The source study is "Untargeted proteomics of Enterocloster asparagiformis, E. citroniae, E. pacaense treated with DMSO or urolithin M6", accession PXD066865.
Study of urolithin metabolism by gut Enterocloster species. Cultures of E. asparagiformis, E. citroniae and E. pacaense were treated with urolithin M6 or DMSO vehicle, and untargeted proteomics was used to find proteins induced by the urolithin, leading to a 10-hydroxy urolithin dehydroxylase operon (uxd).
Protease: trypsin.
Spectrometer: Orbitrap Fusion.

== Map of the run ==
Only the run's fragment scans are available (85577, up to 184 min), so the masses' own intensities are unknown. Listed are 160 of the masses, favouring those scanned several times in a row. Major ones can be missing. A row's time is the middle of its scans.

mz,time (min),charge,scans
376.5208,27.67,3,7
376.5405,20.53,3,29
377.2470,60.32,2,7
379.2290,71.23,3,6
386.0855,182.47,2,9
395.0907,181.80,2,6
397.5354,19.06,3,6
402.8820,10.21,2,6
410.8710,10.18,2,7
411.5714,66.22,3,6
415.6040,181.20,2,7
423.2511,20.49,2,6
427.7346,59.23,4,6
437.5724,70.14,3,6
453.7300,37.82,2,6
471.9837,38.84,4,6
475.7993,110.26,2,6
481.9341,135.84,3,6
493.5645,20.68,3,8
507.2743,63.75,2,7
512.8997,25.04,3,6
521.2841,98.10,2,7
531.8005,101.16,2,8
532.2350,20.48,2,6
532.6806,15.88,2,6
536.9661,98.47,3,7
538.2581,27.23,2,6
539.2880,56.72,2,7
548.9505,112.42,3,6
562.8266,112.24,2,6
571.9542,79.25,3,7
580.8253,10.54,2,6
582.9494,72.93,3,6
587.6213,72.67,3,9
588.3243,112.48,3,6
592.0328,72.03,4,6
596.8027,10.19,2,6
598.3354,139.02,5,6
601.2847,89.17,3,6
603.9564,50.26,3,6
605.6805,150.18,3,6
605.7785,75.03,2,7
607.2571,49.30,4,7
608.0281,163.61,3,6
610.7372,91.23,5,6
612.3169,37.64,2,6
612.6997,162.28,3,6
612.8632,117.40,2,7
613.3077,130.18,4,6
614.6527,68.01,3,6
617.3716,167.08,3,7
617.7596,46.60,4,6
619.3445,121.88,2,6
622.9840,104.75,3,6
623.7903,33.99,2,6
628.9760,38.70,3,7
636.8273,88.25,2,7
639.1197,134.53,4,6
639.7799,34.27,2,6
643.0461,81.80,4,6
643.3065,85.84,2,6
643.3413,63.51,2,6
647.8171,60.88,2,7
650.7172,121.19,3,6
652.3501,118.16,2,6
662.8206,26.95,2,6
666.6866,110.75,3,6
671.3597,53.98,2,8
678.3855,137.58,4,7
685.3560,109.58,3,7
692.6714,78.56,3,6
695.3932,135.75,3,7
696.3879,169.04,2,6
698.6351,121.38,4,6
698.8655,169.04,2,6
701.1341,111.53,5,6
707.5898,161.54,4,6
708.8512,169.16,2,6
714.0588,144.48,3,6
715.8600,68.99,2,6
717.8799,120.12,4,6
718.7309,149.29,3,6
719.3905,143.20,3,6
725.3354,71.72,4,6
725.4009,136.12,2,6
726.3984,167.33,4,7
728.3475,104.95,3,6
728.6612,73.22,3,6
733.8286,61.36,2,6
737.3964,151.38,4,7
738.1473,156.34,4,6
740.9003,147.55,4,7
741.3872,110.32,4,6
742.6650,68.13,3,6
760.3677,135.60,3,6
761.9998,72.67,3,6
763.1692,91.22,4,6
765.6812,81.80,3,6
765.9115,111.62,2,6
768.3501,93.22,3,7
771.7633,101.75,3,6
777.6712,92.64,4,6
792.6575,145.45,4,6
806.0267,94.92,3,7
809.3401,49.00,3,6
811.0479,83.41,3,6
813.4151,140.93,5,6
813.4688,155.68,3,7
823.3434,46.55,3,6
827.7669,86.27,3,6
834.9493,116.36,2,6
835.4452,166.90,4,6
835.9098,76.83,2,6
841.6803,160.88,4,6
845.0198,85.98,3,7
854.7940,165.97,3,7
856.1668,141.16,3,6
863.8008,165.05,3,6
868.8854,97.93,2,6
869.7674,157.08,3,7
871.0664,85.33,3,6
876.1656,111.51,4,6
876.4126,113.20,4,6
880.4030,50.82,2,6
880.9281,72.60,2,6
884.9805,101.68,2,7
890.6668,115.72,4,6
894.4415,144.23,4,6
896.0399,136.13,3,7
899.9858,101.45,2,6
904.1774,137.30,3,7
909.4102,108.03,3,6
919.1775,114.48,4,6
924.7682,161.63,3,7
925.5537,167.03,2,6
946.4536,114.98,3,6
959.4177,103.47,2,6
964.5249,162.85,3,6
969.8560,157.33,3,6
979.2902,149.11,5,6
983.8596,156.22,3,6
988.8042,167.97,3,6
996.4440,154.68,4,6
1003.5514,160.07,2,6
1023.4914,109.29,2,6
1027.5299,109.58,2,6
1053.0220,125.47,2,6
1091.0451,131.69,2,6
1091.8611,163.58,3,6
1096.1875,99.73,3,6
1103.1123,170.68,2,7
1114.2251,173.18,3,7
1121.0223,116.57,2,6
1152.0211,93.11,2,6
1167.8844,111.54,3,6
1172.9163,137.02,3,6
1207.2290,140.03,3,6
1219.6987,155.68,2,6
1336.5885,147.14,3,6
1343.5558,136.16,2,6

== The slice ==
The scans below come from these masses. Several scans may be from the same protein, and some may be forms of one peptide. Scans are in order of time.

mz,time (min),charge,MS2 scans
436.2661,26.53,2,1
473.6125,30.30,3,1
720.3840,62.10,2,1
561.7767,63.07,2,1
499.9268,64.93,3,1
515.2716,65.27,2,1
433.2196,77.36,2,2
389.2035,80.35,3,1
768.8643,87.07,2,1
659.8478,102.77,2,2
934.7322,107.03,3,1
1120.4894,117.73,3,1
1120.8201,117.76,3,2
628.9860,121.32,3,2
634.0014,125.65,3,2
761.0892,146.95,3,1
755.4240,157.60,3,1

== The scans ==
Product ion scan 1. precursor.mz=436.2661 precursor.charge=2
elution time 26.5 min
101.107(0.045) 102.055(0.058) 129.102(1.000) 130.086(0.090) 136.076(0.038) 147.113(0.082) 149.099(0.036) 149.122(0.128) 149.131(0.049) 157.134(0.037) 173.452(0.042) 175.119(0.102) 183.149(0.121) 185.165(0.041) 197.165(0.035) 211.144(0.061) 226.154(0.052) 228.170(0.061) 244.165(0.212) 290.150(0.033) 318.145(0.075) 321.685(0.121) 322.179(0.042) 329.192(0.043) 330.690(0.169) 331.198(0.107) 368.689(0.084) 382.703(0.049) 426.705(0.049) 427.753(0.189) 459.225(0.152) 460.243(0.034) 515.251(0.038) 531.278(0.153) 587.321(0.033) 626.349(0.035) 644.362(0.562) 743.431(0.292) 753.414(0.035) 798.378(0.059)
Peptide candidates:
1. KVLAESPK (99%)
Peak assignments:
- a1, 101.107
- E immonium, 102.055
- y1-H2O, 129.102
- y1-NH3, 130.086
- y1, 147.113
- b2-NH3, 211.144
- y2-H2O, 226.154
- b2, 228.170
- y2, 244.165
- y3, 331.198
- precursor-NH3^2+, 427.753
- y4, 460.243
- y5, 531.278
- y6-H2O, 626.349
- y6, 644.362
- y7, 743.431

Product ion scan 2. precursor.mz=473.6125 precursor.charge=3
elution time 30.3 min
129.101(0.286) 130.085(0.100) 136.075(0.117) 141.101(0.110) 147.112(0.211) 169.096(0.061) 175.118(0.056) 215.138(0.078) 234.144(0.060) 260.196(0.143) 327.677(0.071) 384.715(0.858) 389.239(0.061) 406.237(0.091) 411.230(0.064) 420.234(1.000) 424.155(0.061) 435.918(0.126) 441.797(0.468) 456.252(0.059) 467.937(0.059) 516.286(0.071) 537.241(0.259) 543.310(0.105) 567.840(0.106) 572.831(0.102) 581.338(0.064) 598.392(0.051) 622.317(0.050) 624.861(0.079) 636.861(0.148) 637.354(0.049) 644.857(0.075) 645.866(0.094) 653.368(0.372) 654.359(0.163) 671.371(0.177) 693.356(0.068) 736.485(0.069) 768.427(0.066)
Peptide candidates:
1. IGNHDKRPLLQK (99%)
Peak assignments:
- y1-H2O, 129.101
- y1-NH3, 130.085
- y1, 147.112
- int GNHD, 424.155
- y11^3+, 435.918
- y7^2+, 441.797
- precursor-NH3^3+, 467.937
- b9^2+, 516.286
- b5, 537.241
- y9^2+, 567.840
- b10^2+, 572.831
- y5, 598.392
- y10^2+, 624.861
- b11^2+, 636.861
- y11-NH3^2+, 644.857
- y11^2+, 653.368

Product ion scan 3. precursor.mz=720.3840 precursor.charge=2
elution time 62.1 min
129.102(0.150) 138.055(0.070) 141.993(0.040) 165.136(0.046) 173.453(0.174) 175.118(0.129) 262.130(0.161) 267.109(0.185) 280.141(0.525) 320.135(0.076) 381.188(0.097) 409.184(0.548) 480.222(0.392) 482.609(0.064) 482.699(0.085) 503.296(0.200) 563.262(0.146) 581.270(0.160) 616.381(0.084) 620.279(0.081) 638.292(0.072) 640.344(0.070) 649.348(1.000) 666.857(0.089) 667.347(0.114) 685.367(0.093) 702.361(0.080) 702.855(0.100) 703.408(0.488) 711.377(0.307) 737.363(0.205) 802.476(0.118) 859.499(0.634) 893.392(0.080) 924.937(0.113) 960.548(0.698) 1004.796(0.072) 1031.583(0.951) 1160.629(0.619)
Peptide candidates:
1. AAHEATGVSIGSIAR (99%)
Peak assignments:
- y1, 175.118
- b3-H2O, 262.130
- int HE, 267.109
- b3, 280.141
- a4, 381.188
- b4, 409.184
- b5, 480.222
- y5, 503.296
- b6-H2O, 563.262
- b6, 581.270
- y6, 616.381
- b7-H2O, 620.279
- b7, 638.292
- y13-H2O^2+, 640.344
- y13^2+, 649.348
- y7, 703.408
- precursor-H2O^2+, 711.377
- b8, 737.363
- y8, 802.476
- y9, 859.499
- y10, 960.548
- y11, 1031.583
- y12, 1160.629

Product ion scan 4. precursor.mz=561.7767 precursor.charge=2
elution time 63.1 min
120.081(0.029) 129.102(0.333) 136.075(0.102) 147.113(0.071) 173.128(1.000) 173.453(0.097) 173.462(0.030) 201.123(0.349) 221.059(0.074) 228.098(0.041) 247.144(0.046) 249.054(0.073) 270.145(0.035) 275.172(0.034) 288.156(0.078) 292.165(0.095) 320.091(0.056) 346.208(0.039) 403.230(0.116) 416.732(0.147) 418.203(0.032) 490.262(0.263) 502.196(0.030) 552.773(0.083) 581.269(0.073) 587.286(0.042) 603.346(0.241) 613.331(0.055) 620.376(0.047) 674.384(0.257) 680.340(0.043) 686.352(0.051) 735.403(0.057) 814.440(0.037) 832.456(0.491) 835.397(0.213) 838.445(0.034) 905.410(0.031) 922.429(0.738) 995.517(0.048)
Peptide candidates:
1. SLSC[+58.0055]ALSGAQK (90%)
Peak assignments:
- y1-H2O, 129.102
- y1, 147.113
- a2, 173.128
- b2, 201.123
- int SC[+58.0055]-CO, 221.059
- int SC[+58.0055], 249.054
- b3-H2O, 270.145
- y2, 275.172
- b3, 288.156
- int SC[+58.0055]A, 320.091
- y3, 346.208
- y4, 403.230
- y8^2+, 418.203
- y5, 490.262
- b5-H2O, 502.196
- precursor-H2O^2+, 552.773
- y6, 603.346
- y7, 674.384
- y8, 835.397
- y9-NH3, 905.410
- y9, 922.429

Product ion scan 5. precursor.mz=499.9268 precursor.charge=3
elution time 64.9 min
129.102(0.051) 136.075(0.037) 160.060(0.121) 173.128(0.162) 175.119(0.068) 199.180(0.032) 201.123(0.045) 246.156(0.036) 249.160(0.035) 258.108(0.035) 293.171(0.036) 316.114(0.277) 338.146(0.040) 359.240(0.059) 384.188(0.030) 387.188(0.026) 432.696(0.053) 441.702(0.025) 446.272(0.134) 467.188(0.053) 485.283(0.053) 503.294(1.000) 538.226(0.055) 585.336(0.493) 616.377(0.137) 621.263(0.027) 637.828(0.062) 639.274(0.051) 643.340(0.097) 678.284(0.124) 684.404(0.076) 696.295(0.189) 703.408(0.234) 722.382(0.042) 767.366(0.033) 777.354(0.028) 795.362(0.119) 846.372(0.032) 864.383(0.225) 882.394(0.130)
Peptide candidates:
1. EAHEATGVSIGSIAR (99%)
Peak assignments:
- int SI-CO, 173.128
- y1, 175.119
- int SI, 201.123
- y2, 246.156
- b3, 338.146
- y3, 359.240
- b9-H2O^2+, 432.696
- b9^2+, 441.702
- y4, 446.272
- b4, 467.188
- y5-H2O, 485.283
- y5, 503.294
- b5, 538.226
- y6, 616.377
- b6-H2O, 621.263
- b6, 639.274
- b7-H2O, 678.284
- b7, 696.295
- y7, 703.408
- a8, 767.366
- b8-H2O, 777.354
- b8, 795.362
- b9-H2O, 864.383
- b9, 882.394

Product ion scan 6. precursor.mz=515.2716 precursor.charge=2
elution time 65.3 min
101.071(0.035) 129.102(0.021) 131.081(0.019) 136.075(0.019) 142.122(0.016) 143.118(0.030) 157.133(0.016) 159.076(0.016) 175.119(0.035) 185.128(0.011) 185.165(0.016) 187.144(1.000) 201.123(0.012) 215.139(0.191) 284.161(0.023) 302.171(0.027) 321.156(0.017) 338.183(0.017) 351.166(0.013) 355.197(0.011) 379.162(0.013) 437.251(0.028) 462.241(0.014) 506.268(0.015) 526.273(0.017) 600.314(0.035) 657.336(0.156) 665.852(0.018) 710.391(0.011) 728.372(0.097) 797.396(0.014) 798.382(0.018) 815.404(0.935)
Peptide candidates:
1. TISAGYVYR (99%)
Peak assignments:
- int SA-CO, 131.081
- Y immonium, 136.075
- int SA, 159.076
- y1, 175.119
- a2, 187.144
- int IS, 201.123
- b2, 215.139
- b3-H2O, 284.161
- b3, 302.171
- y2-NH3, 321.156
- y2, 338.183
- b4-H2O, 355.197
- int SAGY, 379.162
- y3, 437.251
- precursor-H2O^2+, 506.268
- y4, 600.314
- y5, 657.336
- y6, 728.372
- y7-H2O, 797.396
- y7-NH3, 798.382
- y7, 815.404

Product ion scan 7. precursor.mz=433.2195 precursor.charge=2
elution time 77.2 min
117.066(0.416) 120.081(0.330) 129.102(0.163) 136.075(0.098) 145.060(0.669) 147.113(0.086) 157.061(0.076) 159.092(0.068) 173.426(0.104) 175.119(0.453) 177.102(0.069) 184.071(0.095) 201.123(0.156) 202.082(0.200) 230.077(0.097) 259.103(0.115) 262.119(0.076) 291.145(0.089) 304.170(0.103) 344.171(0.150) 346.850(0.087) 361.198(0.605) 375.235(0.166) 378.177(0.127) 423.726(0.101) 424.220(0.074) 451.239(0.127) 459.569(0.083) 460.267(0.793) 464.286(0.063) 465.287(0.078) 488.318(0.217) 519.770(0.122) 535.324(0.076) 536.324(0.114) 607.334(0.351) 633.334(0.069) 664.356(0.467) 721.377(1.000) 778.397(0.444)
Peptide candidates:
1. SGGGFVWR (99%)
Peak assignments:
- a2, 117.066
- F immonium, 120.081
- b2, 145.060
- W immonium, 159.092
- y1, 175.119
- b3-H2O, 184.071
- b3, 202.082
- b4, 259.103
- int GGF, 262.119
- y4^2+, 304.170
- y2-NH3, 344.171
- y2, 361.198
- y3, 460.267
- y4, 607.334
- y5, 664.356
- y6, 721.377
- y7, 778.397

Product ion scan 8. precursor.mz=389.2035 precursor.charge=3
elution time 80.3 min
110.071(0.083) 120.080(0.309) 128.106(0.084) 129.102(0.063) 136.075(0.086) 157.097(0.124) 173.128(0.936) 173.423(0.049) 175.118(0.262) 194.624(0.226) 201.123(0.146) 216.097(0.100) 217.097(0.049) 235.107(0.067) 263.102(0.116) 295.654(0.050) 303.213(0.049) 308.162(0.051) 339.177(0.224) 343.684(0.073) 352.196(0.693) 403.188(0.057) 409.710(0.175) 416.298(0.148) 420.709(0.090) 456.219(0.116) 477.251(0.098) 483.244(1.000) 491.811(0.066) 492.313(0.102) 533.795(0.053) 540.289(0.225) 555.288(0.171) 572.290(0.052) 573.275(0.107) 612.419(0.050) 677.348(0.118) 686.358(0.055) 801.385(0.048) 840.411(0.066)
Peptide candidates:
1. SIFDLSDGRR (99%)
Peak assignments:
- F immonium, 120.080
- a2, 173.128
- y1, 175.118
- y3^2+, 194.624
- b2, 201.123
- int FD-CO, 235.107
- int FD, 263.102
- y5^2+, 295.654
- y6-NH3^2+, 343.684
- y6^2+, 352.196
- y7^2+, 409.710
- y8^2+, 483.244
- y5-H2O, 572.290
- y5-NH3, 573.275
- y6-NH3, 686.358
- y7-NH3, 801.385

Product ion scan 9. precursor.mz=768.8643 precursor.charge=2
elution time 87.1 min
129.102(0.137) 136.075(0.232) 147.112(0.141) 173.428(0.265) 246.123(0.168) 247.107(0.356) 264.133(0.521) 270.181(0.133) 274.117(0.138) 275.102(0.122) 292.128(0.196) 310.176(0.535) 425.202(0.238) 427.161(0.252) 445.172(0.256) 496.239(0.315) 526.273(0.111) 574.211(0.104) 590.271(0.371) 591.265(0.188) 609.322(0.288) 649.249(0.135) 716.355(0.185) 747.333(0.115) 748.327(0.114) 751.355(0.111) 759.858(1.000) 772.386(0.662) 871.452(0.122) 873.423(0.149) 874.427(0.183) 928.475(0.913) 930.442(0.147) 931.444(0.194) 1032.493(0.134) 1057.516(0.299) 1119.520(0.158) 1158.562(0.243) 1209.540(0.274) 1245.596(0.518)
Peptide candidates:
1. QYSTEGVYLADYK (99%)
Peak assignments:
- y1-H2O, 129.102
- Y immonium, 136.075
- y1, 147.112
- a2, 264.133
- b2-H2O, 274.117
- b2-NH3, 275.102
- b2, 292.128
- y2, 310.176
- y3, 425.202
- y4, 496.239
- y5, 609.322
- b6-NH3, 649.249
- b7-H2O, 747.333
- precursor-H2O^2+, 759.858
- y6, 772.386
- y7, 871.452
- y8, 928.475
- y9, 1057.516
- y10, 1158.562
- b11-H2O, 1209.540
- y11, 1245.596
Probable co-eluting peptide: LGVFSTGPSVPNM[+15.9949]GR (2+), giving b3 270.181, y5 590.271, y8 873.423, y9 930.442

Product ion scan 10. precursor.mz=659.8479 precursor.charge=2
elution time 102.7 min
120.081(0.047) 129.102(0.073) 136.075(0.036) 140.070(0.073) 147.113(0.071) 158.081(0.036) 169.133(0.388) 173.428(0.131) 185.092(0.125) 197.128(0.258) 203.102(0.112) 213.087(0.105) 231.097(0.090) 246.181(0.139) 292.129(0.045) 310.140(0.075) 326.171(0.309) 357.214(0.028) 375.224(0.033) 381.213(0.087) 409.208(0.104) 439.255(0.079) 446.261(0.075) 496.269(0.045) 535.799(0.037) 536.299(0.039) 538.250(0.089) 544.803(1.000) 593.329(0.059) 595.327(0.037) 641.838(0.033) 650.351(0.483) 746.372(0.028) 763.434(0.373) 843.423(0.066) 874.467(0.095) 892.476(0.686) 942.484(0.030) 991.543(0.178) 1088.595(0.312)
Peptide candidates:
1. ETPVELGFAEVK (99%)
Peak assignments:
- F immonium, 120.081
- y1-H2O, 129.102
- y1, 147.113
- int PV-CO, 169.133
- int PV, 197.128
- a2, 203.102
- b2-H2O, 213.087
- b2, 231.097
- y2, 246.181
- b3-H2O, 310.140
- int PVE, 326.171
- y3-H2O, 357.214
- y3, 375.224
- b4-H2O, 409.208
- int PVEL, 439.255
- y4, 446.261
- y10-H2O^2+, 535.799
- y10-H2O^2+ 13C, 536.299
- b5-H2O, 538.250
- y10^2+, 544.803
- y5, 593.329
- y11^2+, 595.327
- y6, 650.351
- y7, 763.434
- y8-H2O, 874.467
- y8, 892.476
- y9, 991.543
- y10, 1088.595

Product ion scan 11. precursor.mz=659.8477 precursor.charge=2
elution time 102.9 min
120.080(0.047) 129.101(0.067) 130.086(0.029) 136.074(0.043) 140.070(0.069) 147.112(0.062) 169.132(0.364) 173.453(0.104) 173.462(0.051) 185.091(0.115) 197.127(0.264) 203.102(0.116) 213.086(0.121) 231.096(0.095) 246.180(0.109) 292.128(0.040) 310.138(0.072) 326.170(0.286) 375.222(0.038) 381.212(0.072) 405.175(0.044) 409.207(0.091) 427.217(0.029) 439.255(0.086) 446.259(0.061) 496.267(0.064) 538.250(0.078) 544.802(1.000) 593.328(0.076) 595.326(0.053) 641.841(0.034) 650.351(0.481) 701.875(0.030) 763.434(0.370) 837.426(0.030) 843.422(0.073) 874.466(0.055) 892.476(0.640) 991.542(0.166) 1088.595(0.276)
The same precursor as scan 10 and at about the same time. The peaks in common include scan 10's y5, y6, y7, y8, y9, y10, y10^2+ and y11^2+.
Peptide candidates:
1. ETPVELGFAEVK (99%)
Peak assignments:
- F immonium, 120.080
- y1-H2O, 129.101
- y1-NH3, 130.086
- y1, 147.112
- int PV-CO, 169.132
- int PV, 197.127
- a2, 203.102
- b2-H2O, 213.086
- b2, 231.096
- y2, 246.180
- b3-H2O, 310.138
- int PVE, 326.170
- y3, 375.222
- int GFAE, 405.175
- b4-H2O, 409.207
- b4, 427.217
- int PVEL, 439.255
- y4, 446.259
- y9^2+, 496.267
- b5-H2O, 538.250
- y10^2+, 544.802
- y5, 593.328
- y11^2+, 595.326
- y6, 650.351
- y7, 763.434
- y8-H2O, 874.466
- y8, 892.476
- y9, 991.542
- y10, 1088.595

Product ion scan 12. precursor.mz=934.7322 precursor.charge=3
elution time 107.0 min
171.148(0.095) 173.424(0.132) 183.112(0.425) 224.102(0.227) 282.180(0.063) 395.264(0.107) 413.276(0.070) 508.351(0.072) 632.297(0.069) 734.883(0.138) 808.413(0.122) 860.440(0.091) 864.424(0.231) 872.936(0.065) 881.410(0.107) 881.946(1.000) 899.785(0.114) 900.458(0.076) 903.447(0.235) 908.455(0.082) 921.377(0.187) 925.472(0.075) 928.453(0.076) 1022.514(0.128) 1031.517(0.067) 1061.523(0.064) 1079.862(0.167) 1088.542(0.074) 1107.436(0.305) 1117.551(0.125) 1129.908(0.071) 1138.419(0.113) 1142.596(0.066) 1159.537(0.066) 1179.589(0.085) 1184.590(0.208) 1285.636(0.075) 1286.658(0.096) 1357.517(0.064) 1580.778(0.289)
Peptide candidates: unidentified

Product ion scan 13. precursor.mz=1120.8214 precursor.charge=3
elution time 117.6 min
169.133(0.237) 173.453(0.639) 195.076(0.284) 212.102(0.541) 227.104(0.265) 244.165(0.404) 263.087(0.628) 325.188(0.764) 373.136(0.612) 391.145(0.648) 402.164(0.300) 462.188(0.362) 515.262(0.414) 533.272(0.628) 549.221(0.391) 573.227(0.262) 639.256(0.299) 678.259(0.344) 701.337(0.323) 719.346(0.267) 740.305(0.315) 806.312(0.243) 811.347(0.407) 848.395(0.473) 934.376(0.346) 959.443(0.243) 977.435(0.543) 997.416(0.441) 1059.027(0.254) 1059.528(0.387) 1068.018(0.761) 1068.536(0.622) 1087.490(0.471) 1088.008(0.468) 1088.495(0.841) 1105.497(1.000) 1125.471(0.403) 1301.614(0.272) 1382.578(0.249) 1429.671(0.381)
Peptide candidates:
1. TAGGFVWEEQPVQPEGPEETAGEQQESAQDE at M+1 (90%)
Peak assignments:
- b3-H2O, 212.102
- int PE, 227.104
- y2, 263.087
- int QPV, 325.188
- y3-H2O, 373.136
- y3, 391.145
- int SAQD, 402.164
- y4, 462.188
- b6-H2O, 515.262
- b6, 533.272
- y5, 549.221
- int WEEQ, 573.227
- y6, 678.259
- b7-H2O, 701.337
- b7, 719.346
- y7, 806.312
- b8, 848.395
- y8, 934.376
- b9, 977.435
- b10-H2O, 1087.490
- b10-H2O 13C, 1088.495
- b10, 1105.497
- b12, 1301.614
- b13, 1429.671

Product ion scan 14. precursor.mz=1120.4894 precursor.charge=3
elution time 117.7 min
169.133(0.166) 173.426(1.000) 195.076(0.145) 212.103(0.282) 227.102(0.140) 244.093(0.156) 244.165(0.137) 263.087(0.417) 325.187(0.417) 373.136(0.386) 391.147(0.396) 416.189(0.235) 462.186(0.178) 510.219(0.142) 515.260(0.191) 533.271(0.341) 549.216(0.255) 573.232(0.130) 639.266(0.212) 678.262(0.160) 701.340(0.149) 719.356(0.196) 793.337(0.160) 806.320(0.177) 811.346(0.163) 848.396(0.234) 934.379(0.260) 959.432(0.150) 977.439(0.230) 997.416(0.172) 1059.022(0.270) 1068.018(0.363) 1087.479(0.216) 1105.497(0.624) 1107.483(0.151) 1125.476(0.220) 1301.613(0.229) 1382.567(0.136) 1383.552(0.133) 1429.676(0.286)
Peptide candidates:
1. TAGGFVWEEQPVQPEGPEETAGEQQESAQDE (90%)
Peak assignments:
- b3-H2O, 212.103
- int PE, 227.102
- int QD, 244.093
- y2, 263.087
- int QPV, 325.187
- y3-H2O, 373.136
- y3, 391.147
- b5-H2O, 416.189
- y4, 462.186
- int PEGPE, 510.219
- b6-H2O, 515.260
- b6, 533.271
- y5, 549.216
- int WEEQ, 573.232
- int PEGPEE, 639.266
- y6, 678.262
- b7-H2O, 701.340
- b7, 719.356
- y7, 806.320
- b8, 848.396
- y8, 934.379
- b9-H2O, 959.432
- b9, 977.439
- b10-H2O, 1087.479
- b10, 1105.497
- b12, 1301.613
- b13, 1429.676

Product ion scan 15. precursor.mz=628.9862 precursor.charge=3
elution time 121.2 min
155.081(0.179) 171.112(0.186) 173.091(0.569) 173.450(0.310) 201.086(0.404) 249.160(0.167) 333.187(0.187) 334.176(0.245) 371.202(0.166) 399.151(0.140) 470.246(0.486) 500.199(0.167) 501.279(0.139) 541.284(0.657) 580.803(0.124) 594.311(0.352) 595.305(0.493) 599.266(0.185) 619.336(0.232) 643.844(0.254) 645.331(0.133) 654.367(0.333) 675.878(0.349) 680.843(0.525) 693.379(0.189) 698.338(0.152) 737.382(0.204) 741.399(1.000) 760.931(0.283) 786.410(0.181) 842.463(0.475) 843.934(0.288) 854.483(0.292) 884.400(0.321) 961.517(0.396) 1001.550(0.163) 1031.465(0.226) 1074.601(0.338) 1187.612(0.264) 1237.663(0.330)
Peptide candidates:
1. TPDGEVVGEFLSIAHASR (99%)
Peak assignments:
- a2, 171.112
- y3, 333.187
- y7^2+, 371.202
- int PDGE, 399.151
- y4, 470.246
- b5, 500.199
- y9^2+, 501.279
- y5, 541.284
- y11^2+, 594.311
- y17^3+, 595.305
- b6, 599.266
- y12^2+, 643.844
- y6, 654.367
- y13^2+, 693.379
- b7, 698.338
- y7, 741.399
- y15^2+, 786.410
- y8, 854.483
- b9, 884.400
- y9, 1001.550
- b10, 1031.465
- y11, 1187.612

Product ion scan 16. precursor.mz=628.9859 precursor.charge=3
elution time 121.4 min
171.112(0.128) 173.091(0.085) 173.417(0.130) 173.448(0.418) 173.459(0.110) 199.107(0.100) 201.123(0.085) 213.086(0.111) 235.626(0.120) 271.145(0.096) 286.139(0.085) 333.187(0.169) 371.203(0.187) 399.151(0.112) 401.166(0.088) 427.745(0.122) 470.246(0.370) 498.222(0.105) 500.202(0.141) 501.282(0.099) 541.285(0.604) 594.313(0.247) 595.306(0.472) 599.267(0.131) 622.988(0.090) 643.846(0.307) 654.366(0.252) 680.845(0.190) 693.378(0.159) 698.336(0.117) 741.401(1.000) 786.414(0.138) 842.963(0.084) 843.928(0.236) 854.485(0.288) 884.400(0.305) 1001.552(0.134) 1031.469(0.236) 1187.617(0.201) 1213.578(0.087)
Same precursor as scan 15 and at about the same time. The peaks in common include scan 15's y9, y9^2+, y11, y11^2+, y12^2+, y13^2+, y15^2+ and y17^3+.
Peptide candidates:
1. TPDGEVVGEFLSIAHASR (98%)
Peak assignments:
- a2, 171.112
- b2, 199.107
- int LS, 201.123
- int PD, 213.086
- y4^2+, 235.626
- y5^2+, 271.145
- a3, 286.139
- y3, 333.187
- y7^2+, 371.203
- int PDGE, 399.151
- int DGEV, 401.166
- y8^2+, 427.745
- y4, 470.246
- int PDGEV, 498.222
- b5, 500.202
- y9^2+, 501.282
- y5, 541.285
- y11^2+, 594.313
- y17^3+, 595.306
- b6, 599.267
- precursor-H2O^3+, 622.988
- y12^2+, 643.846
- y6, 654.366
- y13^2+, 693.378
- b7, 698.336
- y7, 741.401
- y15^2+, 786.414
- y16^2+, 843.928
- y8, 854.485
- b9, 884.400
- y9, 1001.552
- b10, 1031.469
- y11, 1187.617
- b12-H2O, 1213.578

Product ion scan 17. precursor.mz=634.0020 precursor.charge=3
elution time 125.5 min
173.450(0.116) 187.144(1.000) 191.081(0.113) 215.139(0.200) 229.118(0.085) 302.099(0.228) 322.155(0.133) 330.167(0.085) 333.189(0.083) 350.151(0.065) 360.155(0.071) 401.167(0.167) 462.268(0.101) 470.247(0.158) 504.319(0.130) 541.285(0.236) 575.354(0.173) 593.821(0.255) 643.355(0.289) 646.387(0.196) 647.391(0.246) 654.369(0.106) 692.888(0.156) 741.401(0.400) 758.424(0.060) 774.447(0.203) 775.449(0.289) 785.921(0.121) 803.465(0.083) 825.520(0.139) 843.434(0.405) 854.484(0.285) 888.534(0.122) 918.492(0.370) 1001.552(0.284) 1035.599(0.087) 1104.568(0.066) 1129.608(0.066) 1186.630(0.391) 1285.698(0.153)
Peptide candidates:
1. TLDGEVVGQFLSIAHASR (99%)
Peak assignments:
- a2, 187.144
- b2, 215.139
- int LD, 229.118
- int DGE, 302.099
- b3, 330.167
- y3, 333.189
- int DGEV, 401.167
- y4, 470.247
- y5, 541.285
- y11^2+, 593.821
- y12^2+, 643.355
- y6, 654.369
- y13^2+, 692.888
- y7, 741.401
- y15^2+, 785.921
- y16^2+, 843.434
- y8, 854.484
- y9, 1001.552
- y10, 1129.608
- y11, 1186.630
- y12, 1285.698

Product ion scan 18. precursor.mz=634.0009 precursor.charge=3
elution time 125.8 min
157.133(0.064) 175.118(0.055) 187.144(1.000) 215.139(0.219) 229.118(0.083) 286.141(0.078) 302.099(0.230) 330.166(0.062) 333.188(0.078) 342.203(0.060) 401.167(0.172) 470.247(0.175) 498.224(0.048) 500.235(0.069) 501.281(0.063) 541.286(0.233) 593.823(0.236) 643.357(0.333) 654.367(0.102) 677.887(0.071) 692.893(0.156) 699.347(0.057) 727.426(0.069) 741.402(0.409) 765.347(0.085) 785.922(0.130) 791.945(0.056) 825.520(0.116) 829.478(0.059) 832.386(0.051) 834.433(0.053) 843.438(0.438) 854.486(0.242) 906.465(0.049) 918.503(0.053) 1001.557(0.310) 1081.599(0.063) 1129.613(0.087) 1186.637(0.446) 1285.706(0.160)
The same precursor as scan 17 and at about the same time. The peaks in common include that scan's y10, y11, y11^2+, y12, y12^2+, y13^2+, y15^2+ and y16^2+.
Peptide candidates:
1. TLDGEVVGQFLSIAHASR (99%)
Peak assignments:
- y1, 175.118
- a2, 187.144
- b2, 215.139
- int LD, 229.118
- int LDG, 286.141
- int DGE, 302.099
- b3, 330.166
- y3, 333.188
- int DGEV, 401.167
- y4, 470.247
- b5-H2O, 498.224
- y9^2+, 501.281
- y5, 541.286
- y11^2+, 593.823
- y12^2+, 643.357
- y6, 654.367
- y13^2+, 692.893
- y7, 741.402
- y15^2+, 785.922
- y16-H2O^2+, 834.433
- y16^2+, 843.438
- y8, 854.486
- y9, 1001.557
- y10, 1129.613
- y11, 1186.637
- y12, 1285.706

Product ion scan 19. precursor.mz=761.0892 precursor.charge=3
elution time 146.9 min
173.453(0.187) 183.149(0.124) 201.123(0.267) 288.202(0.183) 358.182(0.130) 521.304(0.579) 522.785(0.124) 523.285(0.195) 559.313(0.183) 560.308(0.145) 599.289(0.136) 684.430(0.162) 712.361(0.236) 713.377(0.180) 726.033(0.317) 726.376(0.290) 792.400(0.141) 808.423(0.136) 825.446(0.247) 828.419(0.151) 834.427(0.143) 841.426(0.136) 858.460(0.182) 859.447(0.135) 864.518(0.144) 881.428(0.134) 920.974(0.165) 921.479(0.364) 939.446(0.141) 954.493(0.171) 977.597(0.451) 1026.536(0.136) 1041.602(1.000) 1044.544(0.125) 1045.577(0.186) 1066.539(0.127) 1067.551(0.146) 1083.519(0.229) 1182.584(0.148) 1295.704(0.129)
Peptide candidates:
1. NLQDQILEVSVPM[+15.9949]LPVVELK at M+1 (90%)
Peak assignments:
- int PM[+15.9949]L, 358.182
- y9^2+, 521.304
- y6, 684.430
- b6, 712.361
- b7-NH3, 808.423
- b7, 825.446
- b8, 954.493
- y9-CH4SO, 977.597
- y9, 1041.602

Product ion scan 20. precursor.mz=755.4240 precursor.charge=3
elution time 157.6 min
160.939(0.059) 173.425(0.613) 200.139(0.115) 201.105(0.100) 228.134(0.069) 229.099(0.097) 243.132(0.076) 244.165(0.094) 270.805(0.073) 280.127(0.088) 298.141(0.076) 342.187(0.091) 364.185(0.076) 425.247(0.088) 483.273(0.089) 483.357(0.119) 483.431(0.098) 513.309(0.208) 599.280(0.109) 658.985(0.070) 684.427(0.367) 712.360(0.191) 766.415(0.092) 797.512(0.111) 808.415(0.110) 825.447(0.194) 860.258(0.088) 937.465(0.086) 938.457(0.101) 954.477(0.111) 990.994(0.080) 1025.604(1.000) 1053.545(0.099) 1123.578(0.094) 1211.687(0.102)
Peptide candidates:
1. NLQDQILEVSVPMLPVVELK (90%)
Peak assignments:
- a2, 200.139
- int PM-CO, 201.105
- b2, 228.134
- int PM, 229.099
- int LE, 243.132
- int PML, 342.187
- y9^2+, 513.309
- b5, 599.280
- y6, 684.427
- b6, 712.360
- y7, 797.512
- b7-NH3, 808.415
- b7, 825.447
- b8-NH3, 937.465
- b8, 954.477
- y9, 1025.604
- b9, 1053.545
- b10-NH3, 1123.578
- y11, 1211.687

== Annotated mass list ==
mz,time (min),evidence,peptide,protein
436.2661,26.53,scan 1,KVLAESPK,NUMOD1 domain-containing DNA-binding protein (A0ABV1D9I6)
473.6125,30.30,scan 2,IGNHDKRPLLQK,NUMOD1 domain-containing DNA-binding protein (A0ABV1D9I6)
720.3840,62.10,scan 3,AAHEATGVSIGSIAR,a variant or close relative of NUMOD1 domain-containing DNA-binding protein (A0ABV1D9I6)
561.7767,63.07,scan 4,SLSC[+58.0055]ALSGAQK,NUMOD1 domain-containing DNA-binding protein (A0ABV1D9I6)
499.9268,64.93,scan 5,EAHEATGVSIGSIAR,NUMOD1 domain-containing DNA-binding protein (A0ABV1D9I6)
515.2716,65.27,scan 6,TISAGYVYR,NUMOD1 domain-containing DNA-binding protein (A0ABV1D9I6)
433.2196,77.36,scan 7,SGGGFVWR,NUMOD1 domain-containing DNA-binding protein (A0ABV1D9I6)
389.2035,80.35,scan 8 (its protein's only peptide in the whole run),SIFDLSDGRR,MBL fold metallo-hydrolase (A0A3E2VDW4) (rests on one peptide)
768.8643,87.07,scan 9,QYSTEGVYLADYK,NUMOD1 domain-containing DNA-binding protein (A0ABV1D9I6)
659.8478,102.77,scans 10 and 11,ETPVELGFAEVK,nusG
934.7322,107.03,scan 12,unassigned,-
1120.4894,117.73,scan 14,TAGGFVWEEQPVQPEGPEETAGEQQESAQDE,NUMOD1 domain-containing DNA-binding protein (A0ABV1D9I6)
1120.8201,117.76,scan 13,TAGGFVWEEQPVQPEGPEETAGEQQESAQDE at M+1,NUMOD1 domain-containing DNA-binding protein (A0ABV1D9I6)
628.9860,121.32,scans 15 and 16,TPDGEVVGEFLSIAHASR,a variant or close relative of NUMOD1 domain-containing DNA-binding protein (A0ABV1D9I6)
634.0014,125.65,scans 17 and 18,TLDGEVVGQFLSIAHASR,NUMOD1 domain-containing DNA-binding protein (A0ABV1D9I6)
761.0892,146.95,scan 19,NLQDQILEVSVPM[+15.9949]LPVVELK at M+1,nusG
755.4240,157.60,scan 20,NLQDQILEVSVPMLPVVELK,nusG

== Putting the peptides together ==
- Scans 1, 2, 3, 4, 5, 6, 7, 9, 13, 14, 15, 16, 17 and 18: 11 peptides of NUMOD1 domain-containing DNA-binding protein (WMQ36_18940, A0ABV1D9I6, Enterocloster hominis) or of its close relatives.
- Scans 10, 11, 19 and 20: 2 peptides of Transcription termination/antitermination protein NusG (nusG, A0A3E2V2A1, Enterocloster citroniae). These scans cover residues 31-50 and 159-170 of its 172 residues.